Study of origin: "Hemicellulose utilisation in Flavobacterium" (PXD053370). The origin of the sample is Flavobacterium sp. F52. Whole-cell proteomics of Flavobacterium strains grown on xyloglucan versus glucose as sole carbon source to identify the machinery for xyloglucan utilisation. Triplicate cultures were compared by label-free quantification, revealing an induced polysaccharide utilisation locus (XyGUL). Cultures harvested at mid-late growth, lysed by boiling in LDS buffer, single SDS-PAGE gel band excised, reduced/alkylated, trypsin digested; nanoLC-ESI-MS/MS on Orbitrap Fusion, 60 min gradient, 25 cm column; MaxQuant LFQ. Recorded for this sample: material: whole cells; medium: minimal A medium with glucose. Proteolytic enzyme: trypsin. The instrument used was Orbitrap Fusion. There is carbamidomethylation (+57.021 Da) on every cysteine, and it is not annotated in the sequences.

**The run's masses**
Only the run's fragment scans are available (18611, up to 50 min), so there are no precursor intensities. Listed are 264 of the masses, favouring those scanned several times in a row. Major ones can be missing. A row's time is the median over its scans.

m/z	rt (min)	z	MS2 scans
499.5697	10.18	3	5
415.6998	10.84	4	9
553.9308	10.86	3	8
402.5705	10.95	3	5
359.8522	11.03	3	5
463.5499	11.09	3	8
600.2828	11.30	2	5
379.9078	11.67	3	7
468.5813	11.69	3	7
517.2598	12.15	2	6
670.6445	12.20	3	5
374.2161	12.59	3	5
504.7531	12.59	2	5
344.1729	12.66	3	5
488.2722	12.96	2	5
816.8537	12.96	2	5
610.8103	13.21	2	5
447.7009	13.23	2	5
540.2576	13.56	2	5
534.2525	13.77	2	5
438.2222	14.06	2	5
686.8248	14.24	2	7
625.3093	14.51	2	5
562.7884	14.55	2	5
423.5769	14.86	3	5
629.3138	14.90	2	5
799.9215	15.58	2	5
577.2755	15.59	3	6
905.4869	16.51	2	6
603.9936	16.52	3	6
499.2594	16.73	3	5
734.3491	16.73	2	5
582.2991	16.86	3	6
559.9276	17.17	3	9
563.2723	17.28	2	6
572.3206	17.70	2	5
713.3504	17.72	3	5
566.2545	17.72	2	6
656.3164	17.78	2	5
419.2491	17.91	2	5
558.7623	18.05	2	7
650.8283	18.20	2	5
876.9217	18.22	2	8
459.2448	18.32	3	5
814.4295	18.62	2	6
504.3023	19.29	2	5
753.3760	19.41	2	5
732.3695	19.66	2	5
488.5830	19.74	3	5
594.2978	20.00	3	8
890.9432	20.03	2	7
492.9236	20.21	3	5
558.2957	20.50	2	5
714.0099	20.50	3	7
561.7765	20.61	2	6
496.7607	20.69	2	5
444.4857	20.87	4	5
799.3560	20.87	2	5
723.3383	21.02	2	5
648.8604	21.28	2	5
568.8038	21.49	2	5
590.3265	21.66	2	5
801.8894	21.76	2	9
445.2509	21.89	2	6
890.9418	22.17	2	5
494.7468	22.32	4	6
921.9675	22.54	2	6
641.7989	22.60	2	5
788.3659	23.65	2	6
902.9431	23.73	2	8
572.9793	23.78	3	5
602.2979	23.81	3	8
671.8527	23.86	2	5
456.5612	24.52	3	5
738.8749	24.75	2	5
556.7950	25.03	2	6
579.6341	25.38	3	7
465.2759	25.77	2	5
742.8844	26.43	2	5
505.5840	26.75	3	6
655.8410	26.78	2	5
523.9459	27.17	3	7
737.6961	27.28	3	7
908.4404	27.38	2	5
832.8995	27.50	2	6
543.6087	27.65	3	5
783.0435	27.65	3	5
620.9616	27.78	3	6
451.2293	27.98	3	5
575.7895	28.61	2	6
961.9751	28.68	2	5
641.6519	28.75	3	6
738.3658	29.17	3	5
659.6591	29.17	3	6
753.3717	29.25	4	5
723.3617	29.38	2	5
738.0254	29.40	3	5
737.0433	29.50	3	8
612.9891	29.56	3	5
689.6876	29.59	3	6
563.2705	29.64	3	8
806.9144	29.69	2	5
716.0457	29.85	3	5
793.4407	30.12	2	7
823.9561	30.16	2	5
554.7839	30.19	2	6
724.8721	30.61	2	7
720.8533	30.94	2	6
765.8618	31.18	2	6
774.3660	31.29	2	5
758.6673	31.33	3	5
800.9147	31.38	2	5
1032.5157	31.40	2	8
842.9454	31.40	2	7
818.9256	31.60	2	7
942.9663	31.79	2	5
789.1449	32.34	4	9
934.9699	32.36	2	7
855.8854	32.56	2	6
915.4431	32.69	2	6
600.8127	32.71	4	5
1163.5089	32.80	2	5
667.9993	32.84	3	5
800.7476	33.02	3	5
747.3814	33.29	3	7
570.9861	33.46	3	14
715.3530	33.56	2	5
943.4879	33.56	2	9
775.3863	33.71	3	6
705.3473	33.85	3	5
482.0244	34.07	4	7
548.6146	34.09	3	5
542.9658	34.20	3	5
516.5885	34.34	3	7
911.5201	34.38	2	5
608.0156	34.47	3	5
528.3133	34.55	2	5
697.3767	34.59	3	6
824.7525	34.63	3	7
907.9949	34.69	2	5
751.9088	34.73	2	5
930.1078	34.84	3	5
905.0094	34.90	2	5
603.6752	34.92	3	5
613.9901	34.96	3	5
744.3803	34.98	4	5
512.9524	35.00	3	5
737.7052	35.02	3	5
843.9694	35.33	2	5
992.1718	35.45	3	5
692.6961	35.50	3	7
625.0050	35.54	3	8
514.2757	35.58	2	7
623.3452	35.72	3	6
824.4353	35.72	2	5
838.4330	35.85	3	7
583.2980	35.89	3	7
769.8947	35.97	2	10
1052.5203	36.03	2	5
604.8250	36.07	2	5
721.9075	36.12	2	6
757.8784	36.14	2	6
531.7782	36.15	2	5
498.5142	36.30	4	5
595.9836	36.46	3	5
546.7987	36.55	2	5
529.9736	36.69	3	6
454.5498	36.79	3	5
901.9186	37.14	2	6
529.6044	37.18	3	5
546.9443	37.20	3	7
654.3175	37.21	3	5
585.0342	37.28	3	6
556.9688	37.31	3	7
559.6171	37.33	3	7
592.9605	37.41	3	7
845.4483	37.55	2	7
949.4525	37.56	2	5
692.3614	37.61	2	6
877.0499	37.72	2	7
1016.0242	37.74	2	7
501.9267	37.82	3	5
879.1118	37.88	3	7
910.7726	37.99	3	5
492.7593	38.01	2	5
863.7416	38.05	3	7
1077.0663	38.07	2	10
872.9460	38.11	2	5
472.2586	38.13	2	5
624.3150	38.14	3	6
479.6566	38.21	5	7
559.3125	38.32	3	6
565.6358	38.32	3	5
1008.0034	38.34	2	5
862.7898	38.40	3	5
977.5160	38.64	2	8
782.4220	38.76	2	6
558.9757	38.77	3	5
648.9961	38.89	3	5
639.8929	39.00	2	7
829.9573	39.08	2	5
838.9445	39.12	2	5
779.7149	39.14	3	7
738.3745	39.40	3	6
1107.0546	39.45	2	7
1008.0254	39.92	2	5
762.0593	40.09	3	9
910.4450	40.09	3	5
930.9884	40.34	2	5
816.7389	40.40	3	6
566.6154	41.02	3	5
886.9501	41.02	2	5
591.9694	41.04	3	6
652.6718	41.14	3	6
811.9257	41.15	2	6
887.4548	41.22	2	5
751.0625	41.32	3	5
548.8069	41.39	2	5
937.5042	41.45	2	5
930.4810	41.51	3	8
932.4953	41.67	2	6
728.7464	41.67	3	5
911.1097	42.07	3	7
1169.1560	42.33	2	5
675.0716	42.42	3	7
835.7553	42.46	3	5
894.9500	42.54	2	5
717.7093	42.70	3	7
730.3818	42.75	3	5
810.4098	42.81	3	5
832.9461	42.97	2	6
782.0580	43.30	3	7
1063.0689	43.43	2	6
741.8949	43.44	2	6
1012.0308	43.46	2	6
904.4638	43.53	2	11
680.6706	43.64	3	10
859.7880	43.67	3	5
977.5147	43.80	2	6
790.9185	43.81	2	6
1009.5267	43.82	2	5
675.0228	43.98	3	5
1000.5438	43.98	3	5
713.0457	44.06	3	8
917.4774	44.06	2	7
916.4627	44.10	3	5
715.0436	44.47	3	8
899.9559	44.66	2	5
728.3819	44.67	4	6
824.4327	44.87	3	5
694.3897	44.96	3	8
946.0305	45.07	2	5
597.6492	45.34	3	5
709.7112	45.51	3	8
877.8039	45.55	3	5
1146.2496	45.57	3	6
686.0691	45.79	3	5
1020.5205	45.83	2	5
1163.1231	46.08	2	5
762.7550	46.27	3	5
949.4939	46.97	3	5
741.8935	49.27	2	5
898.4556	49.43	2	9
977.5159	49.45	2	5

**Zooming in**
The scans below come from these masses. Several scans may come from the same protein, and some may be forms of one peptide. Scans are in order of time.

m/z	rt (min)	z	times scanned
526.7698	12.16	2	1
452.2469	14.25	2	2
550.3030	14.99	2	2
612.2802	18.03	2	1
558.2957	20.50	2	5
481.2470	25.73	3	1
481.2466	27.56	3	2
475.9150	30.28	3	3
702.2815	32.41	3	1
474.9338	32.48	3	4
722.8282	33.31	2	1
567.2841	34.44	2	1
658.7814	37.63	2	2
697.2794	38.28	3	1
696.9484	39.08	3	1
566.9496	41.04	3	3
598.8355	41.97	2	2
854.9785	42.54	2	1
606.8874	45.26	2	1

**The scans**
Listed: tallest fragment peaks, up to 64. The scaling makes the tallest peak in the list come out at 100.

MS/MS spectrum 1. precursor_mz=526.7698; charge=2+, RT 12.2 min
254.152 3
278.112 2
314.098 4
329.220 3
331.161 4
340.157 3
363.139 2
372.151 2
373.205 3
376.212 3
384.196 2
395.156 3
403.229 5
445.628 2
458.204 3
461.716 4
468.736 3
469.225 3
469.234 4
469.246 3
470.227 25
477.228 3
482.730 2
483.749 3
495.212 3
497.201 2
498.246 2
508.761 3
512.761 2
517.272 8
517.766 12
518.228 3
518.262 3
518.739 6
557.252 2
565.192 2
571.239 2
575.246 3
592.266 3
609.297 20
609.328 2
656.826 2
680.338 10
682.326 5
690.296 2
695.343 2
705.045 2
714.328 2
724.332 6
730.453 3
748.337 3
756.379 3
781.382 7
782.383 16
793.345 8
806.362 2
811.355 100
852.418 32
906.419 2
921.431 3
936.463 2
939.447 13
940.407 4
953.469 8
Interpreted peaks: y4 403.229; y5 517.272; y6 680.338; y7 781.382; y8 852.418; y9 953.469; b4 373.205; b9 906.419; b3-H2O 254.152; p-H2O²⁺ 517.766; p-NH3²⁺ 518.262
Candidate: VTATYNAANK [99%]

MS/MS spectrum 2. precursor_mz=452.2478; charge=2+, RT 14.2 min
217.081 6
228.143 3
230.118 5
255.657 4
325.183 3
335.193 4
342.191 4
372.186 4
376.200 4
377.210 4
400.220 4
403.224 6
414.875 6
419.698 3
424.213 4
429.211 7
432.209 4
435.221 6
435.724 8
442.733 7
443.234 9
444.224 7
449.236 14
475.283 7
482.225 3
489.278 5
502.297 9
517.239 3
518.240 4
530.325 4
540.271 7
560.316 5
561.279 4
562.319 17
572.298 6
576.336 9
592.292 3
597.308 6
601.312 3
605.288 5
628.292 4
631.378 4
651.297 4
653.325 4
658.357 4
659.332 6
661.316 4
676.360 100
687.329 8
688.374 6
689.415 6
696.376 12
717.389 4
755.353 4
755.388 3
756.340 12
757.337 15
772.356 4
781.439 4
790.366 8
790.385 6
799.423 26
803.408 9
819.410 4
Interpreted peaks: y3 335.193; y4 449.236; y5 562.319; y6 676.360; y4-NH3 432.209; y6-H2O 658.357; y6-NH3 659.332; internal-NINS 429.211
Candidate: NININSTK [98%]

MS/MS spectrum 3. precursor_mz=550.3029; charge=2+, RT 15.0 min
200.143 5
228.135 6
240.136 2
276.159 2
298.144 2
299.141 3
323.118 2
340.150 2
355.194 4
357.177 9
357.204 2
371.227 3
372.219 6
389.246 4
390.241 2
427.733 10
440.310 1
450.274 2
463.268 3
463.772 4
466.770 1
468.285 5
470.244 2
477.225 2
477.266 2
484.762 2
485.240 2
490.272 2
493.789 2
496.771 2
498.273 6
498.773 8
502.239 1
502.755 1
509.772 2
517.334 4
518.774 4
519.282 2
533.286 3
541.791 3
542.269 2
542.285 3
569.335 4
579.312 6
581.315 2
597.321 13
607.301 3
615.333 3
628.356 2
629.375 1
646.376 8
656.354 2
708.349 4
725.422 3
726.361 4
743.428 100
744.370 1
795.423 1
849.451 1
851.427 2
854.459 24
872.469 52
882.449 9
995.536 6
Interpreted peaks: y2 276.159; y4 517.334; y5 646.376; y6 743.428; y6²⁺ 372.219; y7 872.469; b2 228.135; b3 357.177; y3-H2O 371.227; y6-H2O 725.422; y7-H2O 854.459; y7-H2O²⁺ 427.733; y8-NH3²⁺ 484.762; b3-NH3 340.150; a2 200.143; p-NH3²⁺ 541.791; internal-PEKL 468.285; internal-PEKLE 597.321
Candidate: NIEPEKLEK [99%]

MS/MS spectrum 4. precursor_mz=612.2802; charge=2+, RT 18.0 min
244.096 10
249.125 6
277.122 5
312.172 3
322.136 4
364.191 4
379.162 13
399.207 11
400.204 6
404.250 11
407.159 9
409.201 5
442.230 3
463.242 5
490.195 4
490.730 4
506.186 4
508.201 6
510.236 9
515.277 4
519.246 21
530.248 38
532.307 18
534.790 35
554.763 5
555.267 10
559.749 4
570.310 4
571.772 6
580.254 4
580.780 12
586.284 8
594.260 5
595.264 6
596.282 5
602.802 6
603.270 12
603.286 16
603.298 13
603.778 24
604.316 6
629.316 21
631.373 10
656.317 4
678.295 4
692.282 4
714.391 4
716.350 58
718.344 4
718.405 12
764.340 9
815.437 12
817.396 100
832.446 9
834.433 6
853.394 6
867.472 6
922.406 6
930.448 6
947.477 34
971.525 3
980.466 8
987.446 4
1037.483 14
Interpreted peaks: no assignments
Candidate: no peptide assigned

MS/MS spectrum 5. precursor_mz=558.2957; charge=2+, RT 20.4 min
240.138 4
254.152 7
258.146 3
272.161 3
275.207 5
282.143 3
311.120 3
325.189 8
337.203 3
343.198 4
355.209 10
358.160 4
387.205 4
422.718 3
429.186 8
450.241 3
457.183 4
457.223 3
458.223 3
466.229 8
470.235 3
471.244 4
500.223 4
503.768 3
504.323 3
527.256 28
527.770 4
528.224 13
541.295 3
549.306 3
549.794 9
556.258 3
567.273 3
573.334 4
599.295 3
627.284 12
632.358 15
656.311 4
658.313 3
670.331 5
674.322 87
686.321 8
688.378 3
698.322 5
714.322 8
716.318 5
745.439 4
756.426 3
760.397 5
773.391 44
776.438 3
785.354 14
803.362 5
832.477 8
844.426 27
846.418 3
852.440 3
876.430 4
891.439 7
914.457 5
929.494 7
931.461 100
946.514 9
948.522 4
Interpreted peaks: y3 355.209; y4 470.235; y5 527.256; y6 674.322; y7 773.391; y7²⁺ 387.205; y8 844.426; y8²⁺ 422.718; y9 931.461; y9²⁺ 466.229; b3 272.161; b4 343.198; y6-H2O 656.311; y9-H2O²⁺ 457.223; b3-H2O 254.152; b4-H2O 325.189; internal-SAV 258.146; internal-FGDH 457.183
Candidate: AISAVFGDHAK [99%]

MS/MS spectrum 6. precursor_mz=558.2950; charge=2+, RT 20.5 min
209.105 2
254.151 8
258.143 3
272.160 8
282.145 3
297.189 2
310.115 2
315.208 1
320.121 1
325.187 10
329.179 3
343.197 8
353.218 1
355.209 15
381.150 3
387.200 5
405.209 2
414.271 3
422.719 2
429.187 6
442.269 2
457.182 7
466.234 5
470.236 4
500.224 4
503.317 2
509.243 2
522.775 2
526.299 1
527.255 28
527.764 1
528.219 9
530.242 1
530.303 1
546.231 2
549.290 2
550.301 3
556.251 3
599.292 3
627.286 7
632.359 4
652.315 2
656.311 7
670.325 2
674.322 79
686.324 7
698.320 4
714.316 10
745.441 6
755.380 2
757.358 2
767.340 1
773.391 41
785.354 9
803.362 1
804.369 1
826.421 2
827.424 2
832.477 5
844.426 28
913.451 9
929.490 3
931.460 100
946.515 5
Same precursor as scan 5 and at about the same time. Shared peaks include that scan's y5, y6, y7, y7²⁺, y8, y8²⁺, y9 and y9²⁺.
Interpreted peaks: y3 355.209; y4 470.236; y5 527.255; y6 674.322; y7 773.391; y7²⁺ 387.200; y8 844.426; y8²⁺ 422.719; y9 931.460; y9²⁺ 466.234; y10²⁺ 522.775; b3 272.160; b4 343.197; b5 442.269; y5-H2O 509.243; y6-H2O 656.311; y7-H2O 755.380; y8-H2O 826.421; y9-H2O 913.451; b3-H2O 254.151; b4-H2O 325.187; a5 414.271; p-H2O²⁺ 549.290; internal-HA 209.105; internal-SAV 258.143; internal-GDH 310.115; internal-FGD 320.121; internal-GDHA 381.150; internal-SAVF 405.209; internal-FGDH 457.182
Candidate: AISAVFGDHAK [99%]

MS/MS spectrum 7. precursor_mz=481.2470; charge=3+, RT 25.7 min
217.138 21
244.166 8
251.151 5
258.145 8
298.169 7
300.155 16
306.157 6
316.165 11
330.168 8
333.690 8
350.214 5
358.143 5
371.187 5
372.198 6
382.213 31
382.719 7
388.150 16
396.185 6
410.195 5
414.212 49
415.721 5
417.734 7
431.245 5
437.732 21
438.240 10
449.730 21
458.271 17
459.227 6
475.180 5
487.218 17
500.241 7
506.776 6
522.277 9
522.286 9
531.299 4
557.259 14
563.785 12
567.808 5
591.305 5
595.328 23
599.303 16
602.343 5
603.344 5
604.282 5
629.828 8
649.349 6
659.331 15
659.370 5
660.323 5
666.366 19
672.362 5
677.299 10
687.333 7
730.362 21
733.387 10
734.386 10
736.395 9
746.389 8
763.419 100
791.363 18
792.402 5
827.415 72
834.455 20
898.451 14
Interpreted peaks: y5 659.331; y5²⁺ 330.168; y6 730.362; y7 827.415; y7²⁺ 414.212; y8 898.451; y8²⁺ 449.730; y10²⁺ 563.785; y11²⁺ 599.303; b3 316.165; y4-CH4SO 458.271; y5-CH4SO 595.328; y5-CH4SO²⁺ 298.169; y6-CH4SO 666.366; y7-CH4SO 763.419; y7-CH4SO²⁺ 382.213; y8-CH4SO 834.455; y8-CH4SO²⁺ 417.734; a2 217.138; internal-IAD 300.155; internal-PAH 306.157
Candidate: MIADIAPAHISM[+15.9949]R [99%]

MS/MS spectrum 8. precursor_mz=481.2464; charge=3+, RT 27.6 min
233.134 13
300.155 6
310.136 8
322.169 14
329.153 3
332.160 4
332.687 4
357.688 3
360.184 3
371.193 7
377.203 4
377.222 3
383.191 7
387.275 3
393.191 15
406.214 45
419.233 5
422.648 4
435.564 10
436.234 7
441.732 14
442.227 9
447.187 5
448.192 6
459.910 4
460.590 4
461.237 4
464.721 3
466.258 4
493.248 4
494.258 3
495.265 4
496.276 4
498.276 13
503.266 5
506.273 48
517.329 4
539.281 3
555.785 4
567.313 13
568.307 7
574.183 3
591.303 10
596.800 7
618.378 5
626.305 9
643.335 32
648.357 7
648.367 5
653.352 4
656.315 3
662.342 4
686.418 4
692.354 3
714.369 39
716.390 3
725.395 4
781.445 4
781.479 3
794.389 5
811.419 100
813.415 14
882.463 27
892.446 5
Interpreted peaks: y3 393.191; y4 506.273; y5 643.335; y5²⁺ 322.169; y6 714.369; y6²⁺ 357.688; y7 811.419; y7²⁺ 406.214; y8 882.463; y8²⁺ 441.732; y9²⁺ 498.276; y10²⁺ 555.785; y11²⁺ 591.303; b3 332.160; b4 447.187; y5-NH3 626.305; y7-NH3 794.389; b4-CH4SO 383.191; b5-CH4SO 496.276; b6-CH4SO 567.313; a2 233.134; p-CH4SO³⁺ 459.910; internal-IAD 300.155; internal-ADIA 371.193
Candidate: M[+15.9949]IADIAPAHISMR [99%]

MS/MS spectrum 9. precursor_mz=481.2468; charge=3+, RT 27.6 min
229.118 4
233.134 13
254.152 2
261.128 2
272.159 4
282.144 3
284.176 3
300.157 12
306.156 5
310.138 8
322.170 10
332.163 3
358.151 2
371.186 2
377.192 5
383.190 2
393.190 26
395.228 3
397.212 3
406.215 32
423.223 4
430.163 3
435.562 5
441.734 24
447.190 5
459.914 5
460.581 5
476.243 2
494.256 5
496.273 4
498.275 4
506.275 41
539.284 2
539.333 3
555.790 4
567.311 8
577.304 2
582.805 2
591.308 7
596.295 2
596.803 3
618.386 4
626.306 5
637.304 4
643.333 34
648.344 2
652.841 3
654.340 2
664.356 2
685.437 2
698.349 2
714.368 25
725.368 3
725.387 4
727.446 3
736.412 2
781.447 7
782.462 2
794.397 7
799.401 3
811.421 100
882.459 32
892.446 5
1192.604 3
The same precursor as scan 8 and at about the same time. The peaks in common include that scan's y6, y7, y7²⁺, y8, y8²⁺, y9²⁺, y10²⁺ and y11²⁺.
Interpreted peaks: y2 306.156; y3 393.190; y4 506.275; y5 643.333; y5²⁺ 322.170; y6 714.368; y7 811.421; y7²⁺ 406.215; y8 882.459; y8²⁺ 441.734; y9²⁺ 498.275; y10²⁺ 555.790; y11²⁺ 591.308; b2 261.128; b3 332.163; b4 447.190; b8 799.401; y5-NH3 626.306; y7-NH3 794.397; y7-H2O²⁺ 397.212; b4-CH4SO 383.190; b5-CH4SO 496.273; b6-CH4SO 567.311; a2 233.134; p-CH4SO³⁺ 459.914; internal-DI 229.118; internal-IAD 300.157; internal-APAH 377.192
Candidate: M[+15.9949]IADIAPAHISMR [99%]

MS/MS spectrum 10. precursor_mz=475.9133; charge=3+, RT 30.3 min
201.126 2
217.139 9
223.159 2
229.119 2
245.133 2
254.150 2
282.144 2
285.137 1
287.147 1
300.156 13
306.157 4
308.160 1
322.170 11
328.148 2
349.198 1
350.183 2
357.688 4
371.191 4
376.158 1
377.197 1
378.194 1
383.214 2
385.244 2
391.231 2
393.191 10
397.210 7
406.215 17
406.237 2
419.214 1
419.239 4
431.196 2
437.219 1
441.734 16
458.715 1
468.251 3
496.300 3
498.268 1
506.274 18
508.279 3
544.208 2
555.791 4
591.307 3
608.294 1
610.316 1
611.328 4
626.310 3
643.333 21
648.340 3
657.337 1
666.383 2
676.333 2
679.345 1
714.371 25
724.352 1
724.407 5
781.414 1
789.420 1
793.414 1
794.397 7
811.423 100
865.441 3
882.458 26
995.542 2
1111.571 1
Compared with scan 8, the neutral mass is about 16.00 Da lighter. Recurring here: scan 8's y6, y6²⁺, y7, y7²⁺, y8, y8²⁺, y10²⁺ and y11²⁺. Moved by the same mass: scan 8's b4 to 431.196.
Interpreted peaks: y2 306.157; y3 393.191; y4 506.274; y5 643.333; y5²⁺ 322.170; y6 714.371; y6²⁺ 357.688; y7 811.423; y7²⁺ 406.215; y8 882.458; y8²⁺ 441.734; y9 995.542; y10²⁺ 555.791; y11²⁺ 591.307; b2 245.133; b4 431.196; b12²⁺ 626.310; y7-H2O 793.414; y7-NH3 794.397; y7-H2O²⁺ 397.210; y8-NH3 865.441; a2 217.139; internal-DI 229.119; internal-IAD 300.156; internal-ADIA 371.191; internal-PAHI 419.239
Candidate: MIADIAPAHISMR [99%]

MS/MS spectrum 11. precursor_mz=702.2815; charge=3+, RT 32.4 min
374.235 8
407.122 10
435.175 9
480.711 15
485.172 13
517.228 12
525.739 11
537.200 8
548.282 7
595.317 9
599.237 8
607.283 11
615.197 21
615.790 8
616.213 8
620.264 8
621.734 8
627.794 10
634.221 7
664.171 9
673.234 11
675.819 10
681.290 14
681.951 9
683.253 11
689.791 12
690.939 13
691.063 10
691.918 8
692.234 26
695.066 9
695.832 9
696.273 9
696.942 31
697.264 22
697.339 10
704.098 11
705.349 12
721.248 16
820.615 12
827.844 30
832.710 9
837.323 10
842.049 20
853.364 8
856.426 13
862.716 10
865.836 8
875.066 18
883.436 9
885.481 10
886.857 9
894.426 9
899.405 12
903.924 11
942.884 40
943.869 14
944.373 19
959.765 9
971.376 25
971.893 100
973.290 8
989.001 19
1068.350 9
Interpreted peaks: y6 705.349; y11²⁺ 620.264; y14²⁺ 827.844; y16²⁺ 942.884; y17²⁺ 971.376; b12-NH3²⁺ 692.234; p-H2O³⁺ 696.273
Candidate: YGDDFMHSM[+15.9949]ENGGWDLSK [60%] or YGDDFM[+15.9949]HSMENGGWDLSK [30%]
Too few site-determining ions to place the modification firmly.

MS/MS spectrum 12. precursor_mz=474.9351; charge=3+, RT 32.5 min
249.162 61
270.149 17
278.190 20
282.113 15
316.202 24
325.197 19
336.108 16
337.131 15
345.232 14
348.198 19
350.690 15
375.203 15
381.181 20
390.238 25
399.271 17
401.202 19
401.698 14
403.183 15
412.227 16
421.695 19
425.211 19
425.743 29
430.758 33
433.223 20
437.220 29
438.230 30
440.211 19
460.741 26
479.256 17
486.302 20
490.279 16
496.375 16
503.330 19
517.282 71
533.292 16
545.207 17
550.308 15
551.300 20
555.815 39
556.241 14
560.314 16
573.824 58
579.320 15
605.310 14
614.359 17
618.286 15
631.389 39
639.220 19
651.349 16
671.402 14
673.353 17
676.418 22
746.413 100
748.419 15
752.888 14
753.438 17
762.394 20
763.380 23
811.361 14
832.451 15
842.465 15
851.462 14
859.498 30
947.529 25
Interpreted peaks: y4 503.330; y5 631.389; y5²⁺ 316.202; y6 746.413; y7 859.498; y9²⁺ 517.282; y10²⁺ 573.824; b3 390.238; y3-NH3 399.271; y4-NH3 486.302; y5-NH3 614.359; y7-NH3 842.465; a2 249.162; internal-SSLD 403.183
Candidate: YLLSSLDQSLKR [99%]

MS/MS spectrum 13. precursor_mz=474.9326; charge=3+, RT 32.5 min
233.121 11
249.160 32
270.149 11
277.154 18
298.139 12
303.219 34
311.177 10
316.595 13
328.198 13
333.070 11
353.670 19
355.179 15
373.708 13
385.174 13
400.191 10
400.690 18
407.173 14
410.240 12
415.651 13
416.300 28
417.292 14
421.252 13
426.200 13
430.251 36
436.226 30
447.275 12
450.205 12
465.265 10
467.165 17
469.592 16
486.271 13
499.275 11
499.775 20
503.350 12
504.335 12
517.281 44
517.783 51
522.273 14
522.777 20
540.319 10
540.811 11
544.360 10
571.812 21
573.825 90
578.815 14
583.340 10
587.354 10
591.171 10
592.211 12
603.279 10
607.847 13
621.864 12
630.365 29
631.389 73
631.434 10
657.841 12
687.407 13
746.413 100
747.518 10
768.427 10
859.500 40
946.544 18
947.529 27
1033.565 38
Same precursor as scan 12 and at about the same time. Recurring here: scan 12's y5, y6, y7, y9²⁺ and y10²⁺.
Interpreted peaks: y2 303.219; y3 416.300; y5 631.389; y6 746.413; y6²⁺ 373.708; y7 859.500; y7²⁺ 430.251; y8 946.544; y9 1033.565; y9²⁺ 517.281; y10²⁺ 573.825; y11²⁺ 630.365; b2 277.154; y7-H2O²⁺ 421.252; y8-NH3²⁺ 465.265; y11-NH3²⁺ 621.864; a2 249.160; y9²⁺+i 517.783
Candidate: YLLSSLDQSLKR [90%]

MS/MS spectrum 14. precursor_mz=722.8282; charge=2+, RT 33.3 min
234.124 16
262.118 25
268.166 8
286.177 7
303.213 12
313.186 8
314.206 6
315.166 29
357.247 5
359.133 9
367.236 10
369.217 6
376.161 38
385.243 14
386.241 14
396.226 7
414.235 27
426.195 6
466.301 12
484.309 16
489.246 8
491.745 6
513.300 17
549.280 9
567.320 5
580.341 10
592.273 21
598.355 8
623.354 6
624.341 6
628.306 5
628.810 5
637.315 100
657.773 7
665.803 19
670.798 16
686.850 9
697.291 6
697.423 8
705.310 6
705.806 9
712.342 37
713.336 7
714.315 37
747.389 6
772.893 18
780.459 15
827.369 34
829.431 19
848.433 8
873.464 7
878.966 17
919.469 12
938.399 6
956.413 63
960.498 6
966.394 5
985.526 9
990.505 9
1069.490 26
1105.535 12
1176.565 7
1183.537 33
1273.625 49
Interpreted peaks: y2 303.213; y4 549.280; y5 712.342; y6 827.369; y7 956.413; y8 1069.490; y9 1183.537; y9²⁺ 592.273; y10²⁺ 665.803; b2 262.118; b3 376.161; b4 489.246; y7-H2O 938.399; b3-NH3 359.133; a2 234.124; p-NH3²⁺ 714.315
Candidate: NFNIEDYMDRK [99%]

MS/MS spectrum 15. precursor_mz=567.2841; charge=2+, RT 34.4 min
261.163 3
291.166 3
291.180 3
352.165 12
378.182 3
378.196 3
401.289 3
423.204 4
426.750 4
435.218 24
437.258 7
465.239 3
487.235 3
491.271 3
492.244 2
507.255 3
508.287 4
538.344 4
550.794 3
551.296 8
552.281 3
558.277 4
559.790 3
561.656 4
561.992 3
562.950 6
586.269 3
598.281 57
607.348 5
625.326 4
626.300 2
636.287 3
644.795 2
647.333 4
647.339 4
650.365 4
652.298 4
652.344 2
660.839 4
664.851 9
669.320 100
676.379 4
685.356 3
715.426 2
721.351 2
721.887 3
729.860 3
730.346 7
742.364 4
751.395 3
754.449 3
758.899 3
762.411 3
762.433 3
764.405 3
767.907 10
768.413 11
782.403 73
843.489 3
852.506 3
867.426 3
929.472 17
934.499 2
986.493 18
Interpreted peaks: y3 291.166; y4 378.196; y5 435.218; y6 598.281; y7 669.320; y8 782.403; y9 929.472; y9²⁺ 465.239; y10 986.493; b3 352.165; y7-NH3 652.298; p-H2O²⁺ 558.277
Candidate: FGFLAYGSGSK [99%]

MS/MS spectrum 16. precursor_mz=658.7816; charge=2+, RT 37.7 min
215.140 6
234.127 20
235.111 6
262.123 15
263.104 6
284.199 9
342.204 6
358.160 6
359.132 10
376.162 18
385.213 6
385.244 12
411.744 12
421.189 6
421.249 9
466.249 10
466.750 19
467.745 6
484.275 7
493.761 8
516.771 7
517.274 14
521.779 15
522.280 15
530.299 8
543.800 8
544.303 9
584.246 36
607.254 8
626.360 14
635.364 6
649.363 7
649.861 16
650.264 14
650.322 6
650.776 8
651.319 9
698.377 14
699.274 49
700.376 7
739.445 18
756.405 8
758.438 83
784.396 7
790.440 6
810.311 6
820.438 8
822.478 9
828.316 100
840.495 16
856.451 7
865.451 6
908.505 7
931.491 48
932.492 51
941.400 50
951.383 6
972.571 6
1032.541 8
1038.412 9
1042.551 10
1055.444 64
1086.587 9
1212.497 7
Compared with scan 14, this peptide measures about 128.09 Da lighter. Recurring here: scan 14's b2 and b3. Moved by the same mass: that scan's y4 to 421.189 (y3 here), y5 to 584.246 (y4 here), y6 to 699.274 (y5 here), y7 to 828.316 (y6 here), y8 to 941.400 (y7 here).
Interpreted peaks: y3 421.189; y4 584.246; y5 699.274; y6 828.316; y7 941.400; y8 1055.444; b2 262.123; b3 376.162; y6-H2O 810.311; y8-NH3 1038.412; b3-NH3 359.132; a2 234.127; p-NH3²⁺ 650.264; internal-IED 358.160
Candidate: NFNIEDYMDR [99%]

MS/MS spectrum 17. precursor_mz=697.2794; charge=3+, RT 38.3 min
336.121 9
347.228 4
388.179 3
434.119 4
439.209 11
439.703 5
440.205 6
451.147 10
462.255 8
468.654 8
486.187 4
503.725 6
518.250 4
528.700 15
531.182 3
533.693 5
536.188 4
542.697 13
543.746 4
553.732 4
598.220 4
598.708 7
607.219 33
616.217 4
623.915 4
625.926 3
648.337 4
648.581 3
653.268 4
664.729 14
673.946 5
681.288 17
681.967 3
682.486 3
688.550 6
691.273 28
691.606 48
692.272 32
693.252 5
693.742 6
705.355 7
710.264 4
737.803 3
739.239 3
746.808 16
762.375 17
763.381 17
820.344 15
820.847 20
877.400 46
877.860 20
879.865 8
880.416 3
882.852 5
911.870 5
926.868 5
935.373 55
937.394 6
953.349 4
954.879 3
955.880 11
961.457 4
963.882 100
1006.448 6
Interpreted peaks: y3 347.228; y4 462.255; y5 648.337; y6 705.355; y7 762.375; y8 877.400; y8²⁺ 439.209; y9 1006.448; y9²⁺ 503.725; y12²⁺ 681.288; y13²⁺ 746.808; y14²⁺ 820.344; y15²⁺ 877.860; y16²⁺ 935.373; y16³⁺ 623.915; y17²⁺ 963.882; b3 336.121; b4 451.147; b5 598.220; b8 953.349; b9²⁺ 542.697; b10²⁺ 607.219; b11²⁺ 664.729; b12²⁺ 693.252; y13-H2O²⁺ 737.803; y16-NH3²⁺ 926.868; y17-H2O²⁺ 954.879; b9-H2O²⁺ 533.693; p-H2O³⁺ 691.273; p-NH3³⁺ 691.606; y14²⁺+i 820.847
Candidate: YGDDFMHSMEN[+0.9840]GGWDLSK [99%]

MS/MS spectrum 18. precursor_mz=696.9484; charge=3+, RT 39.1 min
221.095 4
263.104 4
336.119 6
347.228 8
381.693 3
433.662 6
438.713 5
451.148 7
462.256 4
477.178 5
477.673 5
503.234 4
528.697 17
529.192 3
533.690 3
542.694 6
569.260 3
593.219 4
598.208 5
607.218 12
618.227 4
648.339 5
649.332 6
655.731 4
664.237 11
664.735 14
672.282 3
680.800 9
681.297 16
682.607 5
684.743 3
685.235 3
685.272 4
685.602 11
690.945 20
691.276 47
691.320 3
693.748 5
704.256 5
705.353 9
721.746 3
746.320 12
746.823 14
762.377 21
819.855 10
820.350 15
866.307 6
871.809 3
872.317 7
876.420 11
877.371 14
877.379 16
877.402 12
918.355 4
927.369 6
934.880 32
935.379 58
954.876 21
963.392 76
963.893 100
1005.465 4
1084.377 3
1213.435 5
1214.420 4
Relative to scan 17, the neutral mass is about 0.99 Da lighter. Recurring here: scan 17's b5, b9²⁺, b10²⁺, y3, y4, y5, y6 and y7. Moved by the same mass, divided by the ion's charge: that scan's b11²⁺ to 664.237, y8 to 876.420, y8²⁺ to 438.713, y9 to 1005.465, y9²⁺ to 503.234.
Interpreted peaks: y3 347.228; y4 462.256; y5 648.339; y6 705.353; y7 762.377; y7²⁺ 381.693; y8 876.420; y8²⁺ 438.713; y9 1005.465; y9²⁺ 503.234; y12²⁺ 680.800; y13²⁺ 746.320; y14²⁺ 819.855; y15²⁺ 877.371; y16²⁺ 934.880; y17²⁺ 963.392; b2 221.095; b3 336.119; b4 451.148; b5 598.208; b7 866.307; b7²⁺ 433.662; b8²⁺ 477.178; b9 1084.377; b9²⁺ 542.694; b10 1213.435; b10²⁺ 607.218; b11²⁺ 664.237; b15²⁺ 871.809; y12-NH3²⁺ 672.282; y17-NH3²⁺ 954.876; b9-H2O²⁺ 533.690; b11-NH3²⁺ 655.731; p-H2O³⁺ 690.945; p-NH3³⁺ 691.276; internal-DF 263.104; b11²⁺+i 664.735; y13²⁺+i 746.823; y14²⁺+i 820.350; y16²⁺+i 935.379; y17²⁺+i 963.893
Candidate: YGDDFMHSMENGGWDLSK [99%]

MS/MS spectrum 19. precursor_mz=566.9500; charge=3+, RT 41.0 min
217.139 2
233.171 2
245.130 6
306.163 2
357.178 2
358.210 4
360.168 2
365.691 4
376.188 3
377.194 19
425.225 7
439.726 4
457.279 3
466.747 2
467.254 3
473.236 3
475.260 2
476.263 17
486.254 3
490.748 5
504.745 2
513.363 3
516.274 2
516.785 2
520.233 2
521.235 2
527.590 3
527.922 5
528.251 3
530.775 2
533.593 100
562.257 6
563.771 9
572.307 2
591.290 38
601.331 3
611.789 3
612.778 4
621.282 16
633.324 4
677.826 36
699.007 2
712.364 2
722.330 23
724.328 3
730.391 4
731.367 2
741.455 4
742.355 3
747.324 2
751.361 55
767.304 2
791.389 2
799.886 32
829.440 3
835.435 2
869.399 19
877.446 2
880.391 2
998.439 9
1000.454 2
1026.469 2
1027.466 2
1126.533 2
Interpreted peaks: no assignments
Candidate: no reliable match
Several fragments fit a peptide of similar m/z: VPFLDKEFMDVAMR (3+, m/z 566.61): y3 377.194; b4 457.279; y4 476.263; b5 572.307; y5 591.290; y6 722.330; b7 829.440; y7 869.399; y8 998.439; y9 1126.533

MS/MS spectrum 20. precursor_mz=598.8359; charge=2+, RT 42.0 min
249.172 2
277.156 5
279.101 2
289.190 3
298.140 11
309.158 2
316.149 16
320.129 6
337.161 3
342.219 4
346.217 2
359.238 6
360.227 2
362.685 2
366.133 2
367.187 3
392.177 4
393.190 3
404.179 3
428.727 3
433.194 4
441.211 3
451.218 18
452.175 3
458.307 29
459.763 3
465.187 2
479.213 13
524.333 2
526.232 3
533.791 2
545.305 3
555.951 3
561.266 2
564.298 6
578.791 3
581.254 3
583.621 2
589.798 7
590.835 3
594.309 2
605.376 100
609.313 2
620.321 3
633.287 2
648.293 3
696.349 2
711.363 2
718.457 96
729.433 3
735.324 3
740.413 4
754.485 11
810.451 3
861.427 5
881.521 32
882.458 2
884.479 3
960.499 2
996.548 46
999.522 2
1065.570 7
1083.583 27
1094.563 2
Interpreted peaks: y3 359.238; y4 458.307; y5 605.376; y6 718.457; y7 881.521; y8 996.548; y9 1083.583; b3 316.149; b4 479.213; y9-H2O 1065.570; b3-H2O 298.140; a4 451.218; internal-YL 277.156; internal-LFV 360.227
Candidate: LSDYLFVLAR [99%]

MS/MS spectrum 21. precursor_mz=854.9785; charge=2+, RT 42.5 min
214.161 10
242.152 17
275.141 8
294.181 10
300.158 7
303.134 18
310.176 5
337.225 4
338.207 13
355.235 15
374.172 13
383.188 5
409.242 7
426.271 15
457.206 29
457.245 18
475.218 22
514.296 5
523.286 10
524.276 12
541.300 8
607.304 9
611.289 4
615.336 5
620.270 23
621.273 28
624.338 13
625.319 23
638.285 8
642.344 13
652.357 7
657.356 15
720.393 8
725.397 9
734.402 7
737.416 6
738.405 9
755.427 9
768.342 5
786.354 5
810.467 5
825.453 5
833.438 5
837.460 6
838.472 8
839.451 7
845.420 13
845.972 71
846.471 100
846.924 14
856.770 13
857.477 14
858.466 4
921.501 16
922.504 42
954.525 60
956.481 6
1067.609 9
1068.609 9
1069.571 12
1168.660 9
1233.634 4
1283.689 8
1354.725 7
Interpreted peaks: y2 294.181; y3 457.245; y5 657.356; y8 954.525; y9 1067.609; y10 1168.660; y11 1283.689; y12 1354.725; y13²⁺ 734.402; b2 242.152; b3 355.235; b4 426.271; b5 541.300; b6 642.344; b7 755.427; y13-H2O²⁺ 725.397; b3-H2O 337.225; b3-NH3 338.207; b4-NH3 409.242; b5-H2O 523.286; b5-NH3 524.276; b6-H2O 624.338; b6-NH3 625.319; b7-H2O 737.416; b7-NH3 738.405; b8-H2O 838.472; b8-NH3 839.451; p-H2O²⁺ 845.972; p-NH3²⁺ 846.471; internal-LAD 300.158; y9+i 1068.609
Candidate: QILADTITPVSIYFK [99%]

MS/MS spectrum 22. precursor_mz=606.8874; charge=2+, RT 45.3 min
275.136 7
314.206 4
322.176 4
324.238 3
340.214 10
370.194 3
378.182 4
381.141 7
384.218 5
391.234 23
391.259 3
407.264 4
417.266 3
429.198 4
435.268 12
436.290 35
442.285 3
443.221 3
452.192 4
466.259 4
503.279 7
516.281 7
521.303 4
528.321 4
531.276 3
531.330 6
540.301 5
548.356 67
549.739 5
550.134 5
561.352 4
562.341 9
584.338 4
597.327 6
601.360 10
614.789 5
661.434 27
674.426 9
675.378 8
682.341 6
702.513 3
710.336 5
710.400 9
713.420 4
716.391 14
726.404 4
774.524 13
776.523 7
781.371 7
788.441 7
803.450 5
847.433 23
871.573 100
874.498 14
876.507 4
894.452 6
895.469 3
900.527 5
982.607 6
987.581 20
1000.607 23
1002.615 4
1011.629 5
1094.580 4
Interpreted peaks: y3 435.268; y4 548.356; y5 661.434; y6 774.524; y7 871.573; y7²⁺ 436.290; y8 1000.607; y4-NH3 531.330; y8-H2O 982.607; a3 314.206
Candidate: VLEPLIIFIR [99%]

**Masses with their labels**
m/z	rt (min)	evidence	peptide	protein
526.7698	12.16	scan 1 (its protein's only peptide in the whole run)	VTATYNAANK	DUF1573 domain containing protein (A0A444W464) (rests on one peptide)
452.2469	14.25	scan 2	NININSTK	3-oxoacyl-[acyl-carrier-protein] synthase 2 (A0A444W2Q0)
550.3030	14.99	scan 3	NIEPEKLEK	Hydroxymethylglutaryl-CoA synthase (A0ABY0M2H1)
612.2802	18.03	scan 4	no label	-
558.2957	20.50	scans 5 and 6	AISAVFGDHAK	3-oxoacyl-[acyl-carrier-protein] synthase 2 (A0A444W2Q0)
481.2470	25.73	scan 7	MIADIAPAHISM[+15.9949]R	3-oxoacyl-[acyl-carrier-protein] synthase 2 (A0A444W2Q0)
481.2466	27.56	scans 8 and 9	M[+15.9949]IADIAPAHISMR	3-oxoacyl-[acyl-carrier-protein] synthase 2 (A0A444W2Q0)
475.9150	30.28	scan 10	MIADIAPAHISMR	3-oxoacyl-[acyl-carrier-protein] synthase 2 (A0A444W2Q0)
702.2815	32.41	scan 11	YGDDFMHSM[+15.9949]ENGGWDLSK (site uncertain)	-
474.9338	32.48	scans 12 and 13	YLLSSLDQSLKR	Aldo/keto reductase (A0A444W456)
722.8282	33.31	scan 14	NFNIEDYMDRK	3-oxoacyl-[acyl-carrier-protein] synthase 2 (A0A444W2Q0)
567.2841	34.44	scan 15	FGFLAYGSGSK	Hydroxymethylglutaryl-CoA synthase (A0ABY0M2H1)
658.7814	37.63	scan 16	NFNIEDYMDR	3-oxoacyl-[acyl-carrier-protein] synthase 2 (A0A444W2Q0)
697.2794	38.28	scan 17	YGDDFMHSMEN[+0.9840]GGWDLSK	-
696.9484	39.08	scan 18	YGDDFMHSMENGGWDLSK	-
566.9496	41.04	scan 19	no label	-
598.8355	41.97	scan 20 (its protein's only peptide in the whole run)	LSDYLFVLAR	yvqK (rests on one peptide)
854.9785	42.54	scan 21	QILADTITPVSIYFK	-
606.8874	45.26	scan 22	VLEPLIIFIR	-

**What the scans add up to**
- Scans 2, 5, 6, 7, 8, 9, 10, 14 and 16: 5 peptides of 3-oxoacyl-[acyl-carrier-protein] synthase 2 (NU08_0742, A0A444W2Q0, Flavobacterium anhuiense). These scans cover residues 56-66, 139-151 and 319-337 of its 417 residues.
- Scans 3 and 15: 2 peptides of Hydroxymethylglutaryl-CoA synthase (SAMN02927916_4194, A0ABY0M2H1, Flavobacterium anhuiense). These scans cover residues 27-35 and 366-376 of its 453 residues.